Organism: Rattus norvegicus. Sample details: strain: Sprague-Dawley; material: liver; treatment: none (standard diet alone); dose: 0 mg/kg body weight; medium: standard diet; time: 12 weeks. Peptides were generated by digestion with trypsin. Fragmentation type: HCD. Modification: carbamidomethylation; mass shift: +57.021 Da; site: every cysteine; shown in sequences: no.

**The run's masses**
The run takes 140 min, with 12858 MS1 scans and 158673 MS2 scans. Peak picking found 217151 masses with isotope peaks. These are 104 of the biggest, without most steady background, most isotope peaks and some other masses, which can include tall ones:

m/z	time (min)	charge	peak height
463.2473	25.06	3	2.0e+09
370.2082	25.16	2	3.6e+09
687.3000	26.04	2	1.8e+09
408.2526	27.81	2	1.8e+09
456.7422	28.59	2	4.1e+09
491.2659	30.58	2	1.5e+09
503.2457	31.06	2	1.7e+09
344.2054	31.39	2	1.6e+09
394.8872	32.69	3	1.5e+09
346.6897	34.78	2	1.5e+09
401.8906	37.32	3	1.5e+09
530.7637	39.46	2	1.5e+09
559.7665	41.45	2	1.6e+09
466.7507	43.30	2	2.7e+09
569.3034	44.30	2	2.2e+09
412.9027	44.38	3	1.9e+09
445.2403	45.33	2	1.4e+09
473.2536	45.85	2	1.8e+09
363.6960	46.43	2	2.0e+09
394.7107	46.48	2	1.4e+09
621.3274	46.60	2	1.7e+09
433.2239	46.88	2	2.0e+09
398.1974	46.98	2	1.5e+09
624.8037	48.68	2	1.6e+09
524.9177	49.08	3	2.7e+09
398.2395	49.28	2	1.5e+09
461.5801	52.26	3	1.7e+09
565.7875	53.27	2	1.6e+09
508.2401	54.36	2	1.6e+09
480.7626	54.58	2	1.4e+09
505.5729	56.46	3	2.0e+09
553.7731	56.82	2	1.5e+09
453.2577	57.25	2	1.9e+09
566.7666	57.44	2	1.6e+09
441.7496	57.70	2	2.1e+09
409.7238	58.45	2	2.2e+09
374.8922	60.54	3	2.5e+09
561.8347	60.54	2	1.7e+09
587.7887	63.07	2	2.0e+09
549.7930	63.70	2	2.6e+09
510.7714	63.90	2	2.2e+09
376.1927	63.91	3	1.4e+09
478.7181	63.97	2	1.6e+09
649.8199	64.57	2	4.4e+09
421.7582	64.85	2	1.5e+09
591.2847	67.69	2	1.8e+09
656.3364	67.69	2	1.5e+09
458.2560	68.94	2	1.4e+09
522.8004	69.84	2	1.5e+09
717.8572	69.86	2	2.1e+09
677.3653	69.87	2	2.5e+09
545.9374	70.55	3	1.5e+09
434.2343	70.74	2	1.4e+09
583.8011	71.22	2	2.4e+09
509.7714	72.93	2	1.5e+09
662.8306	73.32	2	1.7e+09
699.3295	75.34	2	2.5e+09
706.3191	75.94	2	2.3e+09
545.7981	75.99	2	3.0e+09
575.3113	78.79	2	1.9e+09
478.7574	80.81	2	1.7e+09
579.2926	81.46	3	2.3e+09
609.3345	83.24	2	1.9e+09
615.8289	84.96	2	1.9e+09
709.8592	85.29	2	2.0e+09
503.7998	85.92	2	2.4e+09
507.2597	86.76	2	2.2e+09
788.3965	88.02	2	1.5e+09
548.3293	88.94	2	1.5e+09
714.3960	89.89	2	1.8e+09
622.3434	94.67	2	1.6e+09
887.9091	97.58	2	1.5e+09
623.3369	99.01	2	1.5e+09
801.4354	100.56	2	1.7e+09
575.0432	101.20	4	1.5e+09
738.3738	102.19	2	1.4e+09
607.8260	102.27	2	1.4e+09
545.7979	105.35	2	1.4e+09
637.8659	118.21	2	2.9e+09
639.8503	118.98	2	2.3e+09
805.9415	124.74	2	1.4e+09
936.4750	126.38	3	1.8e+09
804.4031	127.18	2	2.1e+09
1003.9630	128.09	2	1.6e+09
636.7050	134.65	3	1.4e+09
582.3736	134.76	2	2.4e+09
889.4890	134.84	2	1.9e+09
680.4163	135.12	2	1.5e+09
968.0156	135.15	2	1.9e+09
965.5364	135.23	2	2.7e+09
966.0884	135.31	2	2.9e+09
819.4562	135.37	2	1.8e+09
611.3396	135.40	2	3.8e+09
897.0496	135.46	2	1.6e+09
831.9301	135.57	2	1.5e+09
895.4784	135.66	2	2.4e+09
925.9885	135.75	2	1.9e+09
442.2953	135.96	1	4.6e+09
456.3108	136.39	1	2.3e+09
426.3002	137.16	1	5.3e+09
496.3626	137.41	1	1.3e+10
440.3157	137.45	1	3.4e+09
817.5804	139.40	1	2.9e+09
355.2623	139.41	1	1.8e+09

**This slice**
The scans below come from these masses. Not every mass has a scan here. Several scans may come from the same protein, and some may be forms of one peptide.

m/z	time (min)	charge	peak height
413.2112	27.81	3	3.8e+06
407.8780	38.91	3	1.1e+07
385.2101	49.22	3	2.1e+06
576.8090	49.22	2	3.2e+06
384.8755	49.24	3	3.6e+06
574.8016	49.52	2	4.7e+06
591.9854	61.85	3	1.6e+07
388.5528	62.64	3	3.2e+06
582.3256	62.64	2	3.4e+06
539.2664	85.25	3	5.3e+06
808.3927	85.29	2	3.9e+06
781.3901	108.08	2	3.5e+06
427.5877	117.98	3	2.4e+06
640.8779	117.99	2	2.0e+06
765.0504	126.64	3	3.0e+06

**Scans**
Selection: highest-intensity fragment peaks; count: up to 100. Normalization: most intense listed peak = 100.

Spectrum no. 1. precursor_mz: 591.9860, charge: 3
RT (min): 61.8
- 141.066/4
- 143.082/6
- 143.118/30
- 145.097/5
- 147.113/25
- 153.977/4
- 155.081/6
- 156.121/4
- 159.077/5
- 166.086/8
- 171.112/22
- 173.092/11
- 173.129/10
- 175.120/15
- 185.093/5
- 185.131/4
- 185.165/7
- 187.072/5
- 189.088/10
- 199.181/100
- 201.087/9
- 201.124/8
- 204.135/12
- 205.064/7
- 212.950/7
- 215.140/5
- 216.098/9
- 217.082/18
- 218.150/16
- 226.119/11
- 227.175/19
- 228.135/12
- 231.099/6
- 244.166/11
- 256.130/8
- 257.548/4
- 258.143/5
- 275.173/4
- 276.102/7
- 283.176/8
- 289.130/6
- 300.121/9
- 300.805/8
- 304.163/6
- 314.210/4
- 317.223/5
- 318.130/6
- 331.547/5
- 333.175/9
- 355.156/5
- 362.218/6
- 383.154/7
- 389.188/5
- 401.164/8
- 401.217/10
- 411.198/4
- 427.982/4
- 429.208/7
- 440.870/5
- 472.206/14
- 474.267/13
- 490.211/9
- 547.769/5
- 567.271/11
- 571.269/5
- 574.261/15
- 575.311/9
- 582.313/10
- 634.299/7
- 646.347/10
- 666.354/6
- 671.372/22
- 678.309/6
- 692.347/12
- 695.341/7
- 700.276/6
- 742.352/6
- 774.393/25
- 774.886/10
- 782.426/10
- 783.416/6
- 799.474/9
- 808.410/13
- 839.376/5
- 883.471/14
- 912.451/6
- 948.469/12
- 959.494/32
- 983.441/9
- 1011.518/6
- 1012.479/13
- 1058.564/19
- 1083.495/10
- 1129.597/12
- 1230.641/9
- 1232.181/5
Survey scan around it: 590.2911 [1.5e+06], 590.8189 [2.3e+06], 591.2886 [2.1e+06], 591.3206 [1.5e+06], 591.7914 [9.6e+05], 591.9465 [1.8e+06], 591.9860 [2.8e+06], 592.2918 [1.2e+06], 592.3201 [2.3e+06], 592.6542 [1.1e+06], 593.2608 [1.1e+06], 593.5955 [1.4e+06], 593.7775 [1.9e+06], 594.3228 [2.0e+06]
Fragment annotation: 147.113 y1, 199.181 a2, 201.124 y2-NH3, 218.150 y2, 227.175 b2, 300.121 int SET-H2O, 314.210 b3, 317.223 y3, 318.130 int SET, 666.354 y12²⁺, 671.372 y6, 774.393 y14²⁺, 782.426 y7-NH3, 799.474 y7, 959.494 y8, 1058.564 y9, 1129.597 y10, 1230.641 y11
Top candidate: LISETTAVCKPEQVAK
ID confidence: very high, 99%
Probable second peptide in the scan: VAGM(ox)LQSFEGK, 2+, precursor 591.80. Ions: 171.112 b2, 204.135 y2, 228.135 b3, 333.175 y3, 695.341 y6, 1012.479 y9

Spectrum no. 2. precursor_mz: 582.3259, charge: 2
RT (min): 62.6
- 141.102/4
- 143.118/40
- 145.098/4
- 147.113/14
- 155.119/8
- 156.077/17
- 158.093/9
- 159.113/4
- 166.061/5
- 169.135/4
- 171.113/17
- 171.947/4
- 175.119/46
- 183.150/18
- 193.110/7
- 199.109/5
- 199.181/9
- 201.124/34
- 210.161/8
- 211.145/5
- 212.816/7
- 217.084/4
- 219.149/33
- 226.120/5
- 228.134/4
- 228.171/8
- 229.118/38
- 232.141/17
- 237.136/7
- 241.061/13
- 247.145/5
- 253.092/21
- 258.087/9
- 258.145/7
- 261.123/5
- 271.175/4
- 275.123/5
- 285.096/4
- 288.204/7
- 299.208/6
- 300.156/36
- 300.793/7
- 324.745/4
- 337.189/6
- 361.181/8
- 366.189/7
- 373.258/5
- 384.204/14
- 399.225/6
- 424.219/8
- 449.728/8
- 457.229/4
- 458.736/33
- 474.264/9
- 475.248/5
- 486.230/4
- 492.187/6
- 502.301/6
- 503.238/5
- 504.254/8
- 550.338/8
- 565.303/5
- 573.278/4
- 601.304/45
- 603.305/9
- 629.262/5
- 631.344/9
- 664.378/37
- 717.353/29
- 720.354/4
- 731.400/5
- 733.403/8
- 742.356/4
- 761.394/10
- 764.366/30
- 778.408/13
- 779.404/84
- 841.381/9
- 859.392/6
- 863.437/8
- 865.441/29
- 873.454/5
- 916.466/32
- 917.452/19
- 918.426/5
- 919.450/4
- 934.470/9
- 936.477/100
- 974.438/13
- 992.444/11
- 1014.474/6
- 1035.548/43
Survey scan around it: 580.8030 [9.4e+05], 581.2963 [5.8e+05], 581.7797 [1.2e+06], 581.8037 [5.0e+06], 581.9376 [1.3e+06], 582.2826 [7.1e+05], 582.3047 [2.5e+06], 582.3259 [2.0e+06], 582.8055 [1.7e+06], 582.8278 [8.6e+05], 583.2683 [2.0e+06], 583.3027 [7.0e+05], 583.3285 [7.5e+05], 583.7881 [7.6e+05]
Fragment annotation: 158.093 y1-NH3, 175.119 y1, 210.161 b2-H2O, 211.145 b2-NH3, 228.171 b2, 258.145 int VAS, 299.208 b3, 373.258 y3, 424.219 y7-H2O²⁺, 457.229 int EEVV, 502.301 y4, 631.344 y5, 761.394 y6-NH3, 778.408 y6, 865.441 y7, 919.450 y8-NH3, 936.477 y8, 1035.548 y9
Top candidate: KVASFEEVVR
ID confidence: very high, 99%

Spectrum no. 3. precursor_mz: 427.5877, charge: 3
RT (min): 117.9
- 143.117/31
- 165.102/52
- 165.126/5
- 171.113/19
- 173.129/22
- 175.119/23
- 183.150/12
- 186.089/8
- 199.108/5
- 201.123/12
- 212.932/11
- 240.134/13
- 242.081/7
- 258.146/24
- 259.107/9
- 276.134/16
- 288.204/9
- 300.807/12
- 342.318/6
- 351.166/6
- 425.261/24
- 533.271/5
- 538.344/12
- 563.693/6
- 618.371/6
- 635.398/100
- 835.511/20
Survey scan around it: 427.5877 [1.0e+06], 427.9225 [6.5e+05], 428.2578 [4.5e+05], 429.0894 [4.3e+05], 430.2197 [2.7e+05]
Fragment annotation: 143.117 int GL-CO, 171.113 int GL, 173.129 int LS-CO, 175.119 y1, 186.089 int QG, 201.123 int LS, 240.134 int GLS-H2O, 258.146 int GLS, 259.107 b2-NH3, 276.134 b2, 288.204 y2, 425.261 y3, 533.271 b5, 538.344 y4, 618.371 y5-NH3, 635.398 y5, 835.511 y7
Top candidate: FQGLSLPIHLR
ID confidence: very high, 99%

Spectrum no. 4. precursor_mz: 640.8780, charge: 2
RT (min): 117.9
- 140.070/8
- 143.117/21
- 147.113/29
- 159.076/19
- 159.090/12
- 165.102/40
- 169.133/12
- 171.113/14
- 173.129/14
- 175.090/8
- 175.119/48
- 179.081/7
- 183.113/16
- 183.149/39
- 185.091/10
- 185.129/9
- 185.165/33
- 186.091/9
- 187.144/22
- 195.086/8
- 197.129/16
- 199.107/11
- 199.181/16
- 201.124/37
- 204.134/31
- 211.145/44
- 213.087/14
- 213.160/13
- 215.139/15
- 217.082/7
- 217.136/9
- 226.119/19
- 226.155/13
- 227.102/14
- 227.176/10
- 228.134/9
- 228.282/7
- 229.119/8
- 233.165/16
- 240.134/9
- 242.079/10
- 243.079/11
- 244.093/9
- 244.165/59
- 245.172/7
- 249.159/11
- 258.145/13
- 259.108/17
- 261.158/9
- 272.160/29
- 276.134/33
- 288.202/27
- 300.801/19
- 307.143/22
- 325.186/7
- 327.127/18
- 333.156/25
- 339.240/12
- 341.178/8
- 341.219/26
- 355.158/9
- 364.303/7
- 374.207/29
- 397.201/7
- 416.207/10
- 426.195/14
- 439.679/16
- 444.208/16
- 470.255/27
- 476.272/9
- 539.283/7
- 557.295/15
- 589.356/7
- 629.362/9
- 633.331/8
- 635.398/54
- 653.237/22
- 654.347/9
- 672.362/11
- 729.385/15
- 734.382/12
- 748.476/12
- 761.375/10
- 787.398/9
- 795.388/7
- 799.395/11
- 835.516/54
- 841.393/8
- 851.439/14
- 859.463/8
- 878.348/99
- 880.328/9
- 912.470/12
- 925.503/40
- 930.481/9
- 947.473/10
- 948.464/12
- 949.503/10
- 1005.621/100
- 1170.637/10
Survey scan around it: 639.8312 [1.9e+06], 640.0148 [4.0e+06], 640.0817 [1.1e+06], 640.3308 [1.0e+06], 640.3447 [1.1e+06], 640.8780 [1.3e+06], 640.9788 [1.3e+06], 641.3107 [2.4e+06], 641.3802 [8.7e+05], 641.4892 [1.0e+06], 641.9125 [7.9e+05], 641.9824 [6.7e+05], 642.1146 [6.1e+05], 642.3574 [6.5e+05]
Same neutral mass as scan 3, in a different charge state and at about the same time. Shared peaks include scan 3's b2, y1, y2, y5 and y7.
Fragment annotation: 175.119 y1, 240.134 int GLS-H2O, 258.145 int GLS, 259.108 b2-NH3, 276.134 b2, 288.202 y2, 333.156 b3, 635.398 y5, 748.476 y6, 835.516 y7, 1005.621 y9
Top candidate: FQGLSLPIHLR
ID confidence: very high, 99%

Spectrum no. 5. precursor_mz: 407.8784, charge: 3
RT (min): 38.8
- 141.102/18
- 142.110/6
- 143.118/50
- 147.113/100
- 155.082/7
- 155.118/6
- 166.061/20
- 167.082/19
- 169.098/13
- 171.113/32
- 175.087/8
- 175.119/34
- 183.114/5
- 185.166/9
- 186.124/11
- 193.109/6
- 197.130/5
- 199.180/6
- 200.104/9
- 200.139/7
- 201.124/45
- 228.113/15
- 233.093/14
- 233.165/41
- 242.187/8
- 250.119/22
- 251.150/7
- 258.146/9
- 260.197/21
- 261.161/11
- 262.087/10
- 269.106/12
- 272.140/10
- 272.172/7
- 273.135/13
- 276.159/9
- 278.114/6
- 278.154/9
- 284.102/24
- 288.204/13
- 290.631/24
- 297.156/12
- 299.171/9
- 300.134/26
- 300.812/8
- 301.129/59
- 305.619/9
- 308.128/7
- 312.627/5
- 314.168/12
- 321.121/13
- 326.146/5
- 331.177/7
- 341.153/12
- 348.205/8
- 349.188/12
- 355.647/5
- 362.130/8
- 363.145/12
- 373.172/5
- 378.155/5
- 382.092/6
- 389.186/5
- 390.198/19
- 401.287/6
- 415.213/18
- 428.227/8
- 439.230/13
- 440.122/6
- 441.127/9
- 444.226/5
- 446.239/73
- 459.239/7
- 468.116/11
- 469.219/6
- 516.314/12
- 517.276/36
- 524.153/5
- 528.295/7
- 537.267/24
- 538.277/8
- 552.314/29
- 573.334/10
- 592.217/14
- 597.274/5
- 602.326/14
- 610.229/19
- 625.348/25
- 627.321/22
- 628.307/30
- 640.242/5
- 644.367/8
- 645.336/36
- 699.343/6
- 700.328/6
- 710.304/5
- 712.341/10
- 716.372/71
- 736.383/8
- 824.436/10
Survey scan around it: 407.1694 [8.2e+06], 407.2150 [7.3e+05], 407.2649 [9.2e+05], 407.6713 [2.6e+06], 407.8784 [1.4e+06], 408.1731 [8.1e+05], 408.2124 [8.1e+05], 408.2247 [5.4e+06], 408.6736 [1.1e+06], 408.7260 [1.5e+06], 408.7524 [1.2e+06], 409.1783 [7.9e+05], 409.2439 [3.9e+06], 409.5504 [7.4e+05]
Fragment annotation: 147.113 y1, 273.135 a2, 278.154 y2, 290.631 b5-NH3²⁺, 301.129 b2, 415.213 y3, 469.219 b4, 528.295 y4, 597.274 b5, 625.348 y5, 736.383 y6-NH3, 824.436 y7
Top candidate: YHPAQPLHMK
ID confidence: very high, 99%

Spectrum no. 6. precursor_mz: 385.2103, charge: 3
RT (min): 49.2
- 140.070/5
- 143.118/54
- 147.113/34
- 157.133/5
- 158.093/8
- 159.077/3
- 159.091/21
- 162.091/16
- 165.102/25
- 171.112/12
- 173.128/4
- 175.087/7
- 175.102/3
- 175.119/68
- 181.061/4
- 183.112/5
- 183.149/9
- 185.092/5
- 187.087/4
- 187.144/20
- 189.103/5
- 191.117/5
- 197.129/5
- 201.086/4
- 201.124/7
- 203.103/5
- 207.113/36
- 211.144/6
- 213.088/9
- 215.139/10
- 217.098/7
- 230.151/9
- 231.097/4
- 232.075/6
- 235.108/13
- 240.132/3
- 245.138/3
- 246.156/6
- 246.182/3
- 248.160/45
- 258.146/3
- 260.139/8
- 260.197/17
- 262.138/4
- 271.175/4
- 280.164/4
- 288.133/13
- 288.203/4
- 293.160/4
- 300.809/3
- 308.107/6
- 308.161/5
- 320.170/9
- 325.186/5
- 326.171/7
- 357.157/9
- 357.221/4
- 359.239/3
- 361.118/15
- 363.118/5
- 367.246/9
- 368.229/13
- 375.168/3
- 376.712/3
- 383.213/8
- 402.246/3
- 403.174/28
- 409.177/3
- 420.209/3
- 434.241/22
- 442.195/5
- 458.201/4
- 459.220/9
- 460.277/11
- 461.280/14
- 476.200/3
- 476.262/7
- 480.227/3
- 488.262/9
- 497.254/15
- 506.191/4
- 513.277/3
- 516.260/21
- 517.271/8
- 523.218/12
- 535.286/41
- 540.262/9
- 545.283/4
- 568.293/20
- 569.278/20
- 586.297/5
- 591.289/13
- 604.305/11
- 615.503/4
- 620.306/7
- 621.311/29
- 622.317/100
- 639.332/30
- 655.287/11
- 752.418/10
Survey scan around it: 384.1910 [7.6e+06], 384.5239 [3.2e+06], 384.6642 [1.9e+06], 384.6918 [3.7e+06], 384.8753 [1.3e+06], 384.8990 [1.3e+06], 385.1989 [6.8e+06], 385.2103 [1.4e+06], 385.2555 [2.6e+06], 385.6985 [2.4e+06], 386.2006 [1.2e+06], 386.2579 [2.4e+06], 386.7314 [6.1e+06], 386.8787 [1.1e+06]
Fragment annotation: 143.118 a2, 158.093 y1-NH3, 171.112 b2, 175.119 y1, 246.156 y2, 320.170 y6²⁺, 376.712 y7²⁺, 383.213 y3, 480.227 y4-NH3, 497.254 y4, 568.293 y5, 639.332 y6, 752.418 y7
Top candidate: GLETLAANHAR at M+1
ID confidence: very high, 99%

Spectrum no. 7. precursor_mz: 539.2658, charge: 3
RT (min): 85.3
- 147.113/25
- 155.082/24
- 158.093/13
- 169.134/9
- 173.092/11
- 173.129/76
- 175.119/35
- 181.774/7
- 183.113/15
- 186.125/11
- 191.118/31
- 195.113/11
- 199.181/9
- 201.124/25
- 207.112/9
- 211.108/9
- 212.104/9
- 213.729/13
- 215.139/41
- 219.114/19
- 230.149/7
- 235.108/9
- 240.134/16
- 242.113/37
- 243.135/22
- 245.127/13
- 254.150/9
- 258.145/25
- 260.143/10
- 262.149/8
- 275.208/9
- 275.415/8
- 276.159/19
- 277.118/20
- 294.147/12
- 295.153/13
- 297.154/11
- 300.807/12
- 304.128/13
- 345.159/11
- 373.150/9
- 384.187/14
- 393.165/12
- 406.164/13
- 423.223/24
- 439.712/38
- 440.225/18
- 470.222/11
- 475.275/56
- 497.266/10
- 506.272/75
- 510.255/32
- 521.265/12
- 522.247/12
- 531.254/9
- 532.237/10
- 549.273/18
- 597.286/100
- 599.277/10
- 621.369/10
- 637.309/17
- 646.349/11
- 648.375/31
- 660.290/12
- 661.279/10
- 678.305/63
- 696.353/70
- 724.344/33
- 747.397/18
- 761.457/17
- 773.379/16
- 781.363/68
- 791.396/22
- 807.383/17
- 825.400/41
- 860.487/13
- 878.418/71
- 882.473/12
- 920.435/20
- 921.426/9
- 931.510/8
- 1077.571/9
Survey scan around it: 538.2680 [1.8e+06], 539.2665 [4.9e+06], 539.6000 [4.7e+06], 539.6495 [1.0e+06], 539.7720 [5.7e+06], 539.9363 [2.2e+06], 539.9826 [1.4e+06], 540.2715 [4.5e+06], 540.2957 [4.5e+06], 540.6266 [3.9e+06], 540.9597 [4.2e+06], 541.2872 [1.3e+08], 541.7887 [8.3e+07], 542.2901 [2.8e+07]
Fragment annotation: 147.113 y1, 258.145 y2-H2O, 276.159 y2, 406.164 int FEE, 423.223 y3, 510.255 y4, 531.254 b5-H2O, 532.237 b5-NH3, 549.273 b5, 597.286 y5, 660.290 b6-H2O, 661.279 b6-NH3, 678.305 b6, 696.353 y6, 773.379 b7-H2O, 791.396 b7, 807.383 y7-H2O, 825.400 y7, 920.435 b8
Top candidate: SGKFEELEVSSFEK
ID confidence: very high, 99%

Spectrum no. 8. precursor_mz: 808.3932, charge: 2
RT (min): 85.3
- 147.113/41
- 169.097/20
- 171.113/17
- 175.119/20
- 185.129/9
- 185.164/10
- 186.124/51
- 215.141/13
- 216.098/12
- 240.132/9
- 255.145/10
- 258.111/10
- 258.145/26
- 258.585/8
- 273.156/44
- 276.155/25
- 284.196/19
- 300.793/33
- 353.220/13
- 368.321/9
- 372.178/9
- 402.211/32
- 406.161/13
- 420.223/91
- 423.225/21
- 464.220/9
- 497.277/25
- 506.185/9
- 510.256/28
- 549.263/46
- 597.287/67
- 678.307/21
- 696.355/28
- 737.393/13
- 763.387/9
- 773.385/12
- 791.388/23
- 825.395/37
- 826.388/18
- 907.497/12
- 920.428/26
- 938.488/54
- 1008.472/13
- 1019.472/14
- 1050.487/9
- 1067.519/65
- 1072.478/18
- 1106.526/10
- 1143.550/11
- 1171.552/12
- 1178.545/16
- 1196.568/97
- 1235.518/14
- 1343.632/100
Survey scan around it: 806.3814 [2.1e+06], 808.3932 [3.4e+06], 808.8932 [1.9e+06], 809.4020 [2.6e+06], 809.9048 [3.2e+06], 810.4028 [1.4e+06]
The same neutral mass as scan 7, in a different charge state and at about the same time. Recurring here: scan 7's b8, y1, y2, y3, y4, y5, y6 and y7.
Fragment annotation: 147.113 y1, 186.124 int GK, 255.145 b3-H2O, 258.145 y2-H2O, 273.156 b3, 276.155 y2, 372.178 int EEL, 402.211 b4-H2O, 406.161 int FEE, 420.223 b4, 423.225 y3, 510.256 y4, 549.263 b5, 597.287 y5, 678.307 b6, 696.355 y6, 773.385 b7-H2O, 791.388 b7, 825.395 y7, 920.428 b8, 938.488 y8, 1050.487 y9-NH3, 1067.519 y9, 1106.526 b10, 1178.545 y10-H2O, 1196.568 y10, 1343.632 y11
Top candidate: SGKFEELEVSSFEK
ID confidence: very high, 99%

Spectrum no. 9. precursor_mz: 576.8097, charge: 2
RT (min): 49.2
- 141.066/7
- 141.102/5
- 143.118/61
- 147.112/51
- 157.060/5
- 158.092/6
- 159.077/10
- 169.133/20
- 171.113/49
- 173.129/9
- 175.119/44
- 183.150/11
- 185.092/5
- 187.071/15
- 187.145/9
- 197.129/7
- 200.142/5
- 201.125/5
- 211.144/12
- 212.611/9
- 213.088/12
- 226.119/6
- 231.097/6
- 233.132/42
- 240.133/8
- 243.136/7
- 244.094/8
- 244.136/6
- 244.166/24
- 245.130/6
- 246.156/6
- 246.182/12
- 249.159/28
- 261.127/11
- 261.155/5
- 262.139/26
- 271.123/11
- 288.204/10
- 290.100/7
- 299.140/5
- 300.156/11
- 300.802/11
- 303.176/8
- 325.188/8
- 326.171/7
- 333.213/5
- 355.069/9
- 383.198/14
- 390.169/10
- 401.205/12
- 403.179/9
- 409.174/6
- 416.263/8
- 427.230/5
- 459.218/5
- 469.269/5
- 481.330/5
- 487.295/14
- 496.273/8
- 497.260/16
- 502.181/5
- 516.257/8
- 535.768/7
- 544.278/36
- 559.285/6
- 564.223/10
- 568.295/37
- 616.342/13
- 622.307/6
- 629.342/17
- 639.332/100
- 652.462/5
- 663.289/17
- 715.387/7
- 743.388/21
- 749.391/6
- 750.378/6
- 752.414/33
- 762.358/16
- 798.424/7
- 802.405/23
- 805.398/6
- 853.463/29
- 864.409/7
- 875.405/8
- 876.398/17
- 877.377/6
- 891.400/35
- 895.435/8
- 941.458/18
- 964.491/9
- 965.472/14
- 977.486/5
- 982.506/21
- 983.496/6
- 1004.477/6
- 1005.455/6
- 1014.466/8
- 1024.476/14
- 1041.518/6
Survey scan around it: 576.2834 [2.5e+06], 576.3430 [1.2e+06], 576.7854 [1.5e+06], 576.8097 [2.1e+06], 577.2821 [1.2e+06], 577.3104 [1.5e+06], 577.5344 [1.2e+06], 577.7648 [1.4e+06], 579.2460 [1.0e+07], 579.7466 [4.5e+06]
Fragment annotation: 143.118 a2, 158.092 y1-NH3, 171.113 b2, 175.119 y1, 246.156 y2, 300.156 b3, 401.205 b4, 496.273 b5-H2O, 497.260 y4, 568.295 y5, 622.307 y6-NH3, 639.332 y6, 752.414 y7, 853.463 y8, 964.491 y9-H2O, 965.472 y9-NH3, 982.506 y9
Top candidate: GLETLAANHAR
ID confidence: very high, 99%
Probable second peptide in the scan: MRDILNM(ox)DK, 2+, precursor 576.28. Ions: 147.112 y1, 262.139 y2, 403.179 b3, 409.174 y3, 516.257 b4, 629.342 b5, 743.388 b6, 749.391 y6, 864.409 y7, 1005.455 b8

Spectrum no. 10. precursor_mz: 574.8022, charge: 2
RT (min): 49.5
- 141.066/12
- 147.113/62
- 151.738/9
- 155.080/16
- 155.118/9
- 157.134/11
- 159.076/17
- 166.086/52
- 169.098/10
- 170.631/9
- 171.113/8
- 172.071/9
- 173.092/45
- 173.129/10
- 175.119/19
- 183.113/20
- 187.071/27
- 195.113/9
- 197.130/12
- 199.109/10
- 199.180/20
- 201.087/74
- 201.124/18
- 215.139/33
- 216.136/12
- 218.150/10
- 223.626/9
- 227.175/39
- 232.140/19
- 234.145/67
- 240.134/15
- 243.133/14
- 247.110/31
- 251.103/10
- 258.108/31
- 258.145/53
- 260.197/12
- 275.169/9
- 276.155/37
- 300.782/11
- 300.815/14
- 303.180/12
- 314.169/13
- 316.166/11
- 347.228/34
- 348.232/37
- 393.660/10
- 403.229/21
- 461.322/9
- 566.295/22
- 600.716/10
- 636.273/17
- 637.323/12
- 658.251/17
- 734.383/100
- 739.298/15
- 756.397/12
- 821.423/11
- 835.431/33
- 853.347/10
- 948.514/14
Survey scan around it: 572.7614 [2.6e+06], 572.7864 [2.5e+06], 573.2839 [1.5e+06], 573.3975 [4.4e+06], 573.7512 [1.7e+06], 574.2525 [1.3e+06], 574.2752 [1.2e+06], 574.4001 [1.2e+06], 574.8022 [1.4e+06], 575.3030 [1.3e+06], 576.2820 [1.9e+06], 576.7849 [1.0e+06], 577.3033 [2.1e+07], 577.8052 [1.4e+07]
Fragment annotation: 147.113 y1, 173.092 a2, 201.087 b2, 258.145 y2-NH3, 275.169 y2, 314.169 b3, 403.229 y4, 566.295 y5, 637.323 y6, 734.383 y7, 835.431 y8, 948.514 y9
Top candidate: AEITPAYGAQK
ID confidence: very high, 99%

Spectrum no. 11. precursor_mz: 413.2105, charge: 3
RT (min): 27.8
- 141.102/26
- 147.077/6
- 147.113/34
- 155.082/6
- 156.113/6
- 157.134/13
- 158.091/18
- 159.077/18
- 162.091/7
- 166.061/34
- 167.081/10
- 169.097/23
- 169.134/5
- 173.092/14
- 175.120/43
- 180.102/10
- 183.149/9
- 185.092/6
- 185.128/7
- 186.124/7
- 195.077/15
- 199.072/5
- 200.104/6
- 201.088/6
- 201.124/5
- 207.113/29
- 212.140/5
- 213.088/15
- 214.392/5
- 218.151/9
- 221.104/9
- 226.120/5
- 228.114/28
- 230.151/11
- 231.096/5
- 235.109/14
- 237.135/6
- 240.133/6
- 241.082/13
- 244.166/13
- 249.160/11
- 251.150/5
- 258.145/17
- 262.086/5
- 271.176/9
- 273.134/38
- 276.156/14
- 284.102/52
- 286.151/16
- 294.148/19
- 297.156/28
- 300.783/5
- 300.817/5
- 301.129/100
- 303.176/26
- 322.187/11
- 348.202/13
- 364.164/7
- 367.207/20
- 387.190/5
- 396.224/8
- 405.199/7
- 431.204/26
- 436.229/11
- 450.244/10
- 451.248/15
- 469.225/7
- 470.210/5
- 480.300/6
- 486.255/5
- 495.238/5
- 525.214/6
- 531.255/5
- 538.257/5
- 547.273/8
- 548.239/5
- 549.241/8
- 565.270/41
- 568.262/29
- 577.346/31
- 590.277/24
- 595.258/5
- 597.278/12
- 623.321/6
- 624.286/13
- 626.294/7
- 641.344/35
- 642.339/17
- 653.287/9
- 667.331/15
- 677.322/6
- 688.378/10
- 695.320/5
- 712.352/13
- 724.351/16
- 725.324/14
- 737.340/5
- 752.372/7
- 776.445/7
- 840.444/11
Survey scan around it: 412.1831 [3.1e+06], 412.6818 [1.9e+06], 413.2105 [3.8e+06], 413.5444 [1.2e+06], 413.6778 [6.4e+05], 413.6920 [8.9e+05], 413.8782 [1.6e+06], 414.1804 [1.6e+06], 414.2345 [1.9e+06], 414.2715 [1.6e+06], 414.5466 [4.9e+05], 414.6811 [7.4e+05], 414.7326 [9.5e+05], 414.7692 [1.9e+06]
Relative to scan 5, this peptide measures about 16.00 Da heavier. Recurring here: that scan's b2, b5 and y1. Moved by the same mass: that scan's y2 to 294.148, y3 to 431.204, y5 to 641.344, y7 to 840.444.
Fragment annotation: 147.113 y1, 230.151 y2-CH4SO, 273.134 a2, 294.148 y2, 297.156 int PAQ, 301.129 b2, 348.202 int PLH, 367.207 y3-CH4SO, 431.204 y3, 495.238 int PLHM(ox), 577.346 y5-CH4SO, 597.278 b5, 641.344 y5, 752.372 y6-NH3, 776.445 y7-CH4SO, 840.444 y7
Top candidate: YHPAQPLHM(ox)K
ID confidence: very high, 99%

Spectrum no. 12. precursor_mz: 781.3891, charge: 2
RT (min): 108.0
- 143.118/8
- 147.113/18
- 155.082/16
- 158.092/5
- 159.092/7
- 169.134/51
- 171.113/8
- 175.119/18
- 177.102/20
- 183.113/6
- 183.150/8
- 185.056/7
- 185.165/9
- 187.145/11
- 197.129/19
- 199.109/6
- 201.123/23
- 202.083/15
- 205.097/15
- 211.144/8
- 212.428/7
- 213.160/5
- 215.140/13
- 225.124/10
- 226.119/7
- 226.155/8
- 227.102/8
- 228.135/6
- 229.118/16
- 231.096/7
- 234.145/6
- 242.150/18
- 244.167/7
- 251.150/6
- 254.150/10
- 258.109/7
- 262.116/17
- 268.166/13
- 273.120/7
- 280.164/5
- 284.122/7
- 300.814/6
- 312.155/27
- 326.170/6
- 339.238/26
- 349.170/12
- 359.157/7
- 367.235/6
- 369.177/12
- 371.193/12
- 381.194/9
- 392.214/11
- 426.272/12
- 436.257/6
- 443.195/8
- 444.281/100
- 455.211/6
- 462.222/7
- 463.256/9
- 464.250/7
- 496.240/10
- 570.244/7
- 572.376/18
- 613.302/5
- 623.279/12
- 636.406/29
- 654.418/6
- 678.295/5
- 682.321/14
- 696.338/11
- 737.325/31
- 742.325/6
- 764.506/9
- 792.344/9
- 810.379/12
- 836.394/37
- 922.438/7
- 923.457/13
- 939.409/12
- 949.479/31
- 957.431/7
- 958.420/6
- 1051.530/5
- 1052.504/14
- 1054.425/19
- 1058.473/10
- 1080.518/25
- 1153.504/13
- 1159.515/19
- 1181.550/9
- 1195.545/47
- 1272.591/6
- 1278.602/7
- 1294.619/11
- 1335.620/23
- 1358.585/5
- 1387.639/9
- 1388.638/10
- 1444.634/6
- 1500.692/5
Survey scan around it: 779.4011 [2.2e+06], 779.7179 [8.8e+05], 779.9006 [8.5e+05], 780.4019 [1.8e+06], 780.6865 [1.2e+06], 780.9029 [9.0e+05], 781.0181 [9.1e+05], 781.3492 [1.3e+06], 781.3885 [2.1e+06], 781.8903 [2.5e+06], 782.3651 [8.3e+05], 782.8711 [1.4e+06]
Fragment annotation: 143.118 a2, 147.113 y1, 171.113 b2, 234.145 y2, 254.150 int GPV, 268.166 b3, 312.155 int PVD, 339.238 a4, 367.235 b4, 369.177 int GPVD, 392.214 y4, 443.195 int PVDM, 463.256 y5, 464.250 b5-H2O, 613.302 b6, 623.279 y6, 696.338 y13²⁺, 737.325 y7, 836.394 y8, 949.479 y9, 1080.518 y10, 1195.545 y11, 1294.619 y12
Top candidate: LGPVDMLVNCAGTSK
ID confidence: very high, 99%
Probable second peptide in the scan: VEGPEEIQWFSDK, 2+, precursor 782.37. Ions: 229.118 b2, 349.170 y3, 496.240 y4, 682.321 y5, 810.379 y6, 923.457 y7, 1052.504 y8, 1181.550 y9, 1278.602 y10, 1335.620 y11

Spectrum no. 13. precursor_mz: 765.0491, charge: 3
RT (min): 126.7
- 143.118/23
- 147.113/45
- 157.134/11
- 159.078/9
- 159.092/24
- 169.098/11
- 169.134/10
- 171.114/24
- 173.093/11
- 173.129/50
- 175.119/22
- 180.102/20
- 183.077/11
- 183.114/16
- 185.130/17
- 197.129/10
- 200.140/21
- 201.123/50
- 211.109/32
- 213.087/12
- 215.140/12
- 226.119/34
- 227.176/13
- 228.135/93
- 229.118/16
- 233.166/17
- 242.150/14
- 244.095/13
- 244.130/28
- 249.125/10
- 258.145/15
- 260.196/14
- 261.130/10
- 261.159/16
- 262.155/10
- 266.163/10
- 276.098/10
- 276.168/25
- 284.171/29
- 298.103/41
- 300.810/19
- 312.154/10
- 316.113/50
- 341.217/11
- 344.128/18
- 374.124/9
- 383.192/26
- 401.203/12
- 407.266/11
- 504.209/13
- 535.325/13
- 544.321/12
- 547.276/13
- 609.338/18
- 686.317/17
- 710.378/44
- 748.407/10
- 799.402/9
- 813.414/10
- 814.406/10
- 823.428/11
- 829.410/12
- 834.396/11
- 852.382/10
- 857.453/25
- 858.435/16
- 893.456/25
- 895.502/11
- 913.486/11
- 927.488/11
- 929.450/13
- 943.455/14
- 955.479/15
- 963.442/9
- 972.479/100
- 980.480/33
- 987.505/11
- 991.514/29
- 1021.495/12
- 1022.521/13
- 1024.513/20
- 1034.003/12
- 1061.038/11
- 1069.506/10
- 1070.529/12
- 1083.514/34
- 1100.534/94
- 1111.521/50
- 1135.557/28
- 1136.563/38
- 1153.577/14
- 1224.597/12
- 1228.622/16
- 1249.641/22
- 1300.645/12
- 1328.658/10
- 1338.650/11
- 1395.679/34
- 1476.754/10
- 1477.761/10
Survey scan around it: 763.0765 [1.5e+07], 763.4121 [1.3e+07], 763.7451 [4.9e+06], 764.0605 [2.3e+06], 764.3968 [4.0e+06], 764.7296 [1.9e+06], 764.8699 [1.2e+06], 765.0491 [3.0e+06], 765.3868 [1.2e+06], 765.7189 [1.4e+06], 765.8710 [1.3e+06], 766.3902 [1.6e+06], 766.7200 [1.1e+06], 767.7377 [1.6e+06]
Fragment annotation: 147.113 y1, 200.140 a2, 211.109 b2-NH3, 228.135 b2, 266.163 y2-H2O, 276.098 int MSG, 284.171 y2, 341.217 b3, 544.321 y4, 893.456 y7, 927.488 a10, 955.479 b10, 963.442 y8-NH3, 980.480 y8, 1024.513 y19-H2O²⁺, 1069.506 b11, 1111.521 y9, 1224.597 y10, 1338.650 y11, 1395.679 y12
Top candidate: VQLGGSDQLGNIMSGYEFIHK
ID confidence: very high, 99%
Probable second peptide in the scan: KDPDMVKDIINEEEVQFLK, 3+, precursor 764.06. Ions: 244.130 b2, 260.196 y2, 407.266 y3, 535.325 y4, 686.317 b6, 814.406 b7, 1135.557 y9, 1476.754 y12

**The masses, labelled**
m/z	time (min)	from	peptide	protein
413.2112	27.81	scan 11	YHPAQPLHM(ox)K	Dao
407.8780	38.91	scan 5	YHPAQPLHMK	Dao
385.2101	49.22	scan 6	GLETLAANHAR at M+1	Yars2
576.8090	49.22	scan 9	GLETLAANHAR	Yars2
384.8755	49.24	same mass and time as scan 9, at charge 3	GLETLAANHAR	Yars2
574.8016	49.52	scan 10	AEITPAYGAQK	Ghitm
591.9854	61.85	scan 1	LISETTAVCKPEQVAK	Kdsr
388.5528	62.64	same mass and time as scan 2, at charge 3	KVASFEEVVR	Dao
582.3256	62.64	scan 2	KVASFEEVVR	Dao
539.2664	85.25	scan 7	SGKFEELEVSSFEK	Kdsr
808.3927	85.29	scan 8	SGKFEELEVSSFEK	Kdsr
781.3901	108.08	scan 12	LGPVDMLVNCAGTSK	Kdsr
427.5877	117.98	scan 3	FQGLSLPIHLR	Mrpl39
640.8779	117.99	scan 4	FQGLSLPIHLR	Mrpl39
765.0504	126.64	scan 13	VQLGGSDQLGNIMSGYEFIHK	Yars2

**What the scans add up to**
- Scans 1, 7, 8 and 12: 3 peptides of 3-dehydrosphinganine reductase (Kdsr, A0A8I6AMK1). These scans cover residues 112-140 and 237-252 of its 367 residues.
- Scans 2, 5 and 11: 2 peptides of D-amino-acid oxidase (Dao, O35078). These scans cover residues 23-32 and 162-171 of its 346 residues.
- Scans 6, 9 and 13: 2 peptides of Tyrosine--tRNA ligase, mitochondrial (Yars2, Q5I0L3). These scans cover residues 141-151 and 234-254 of its 471 residues.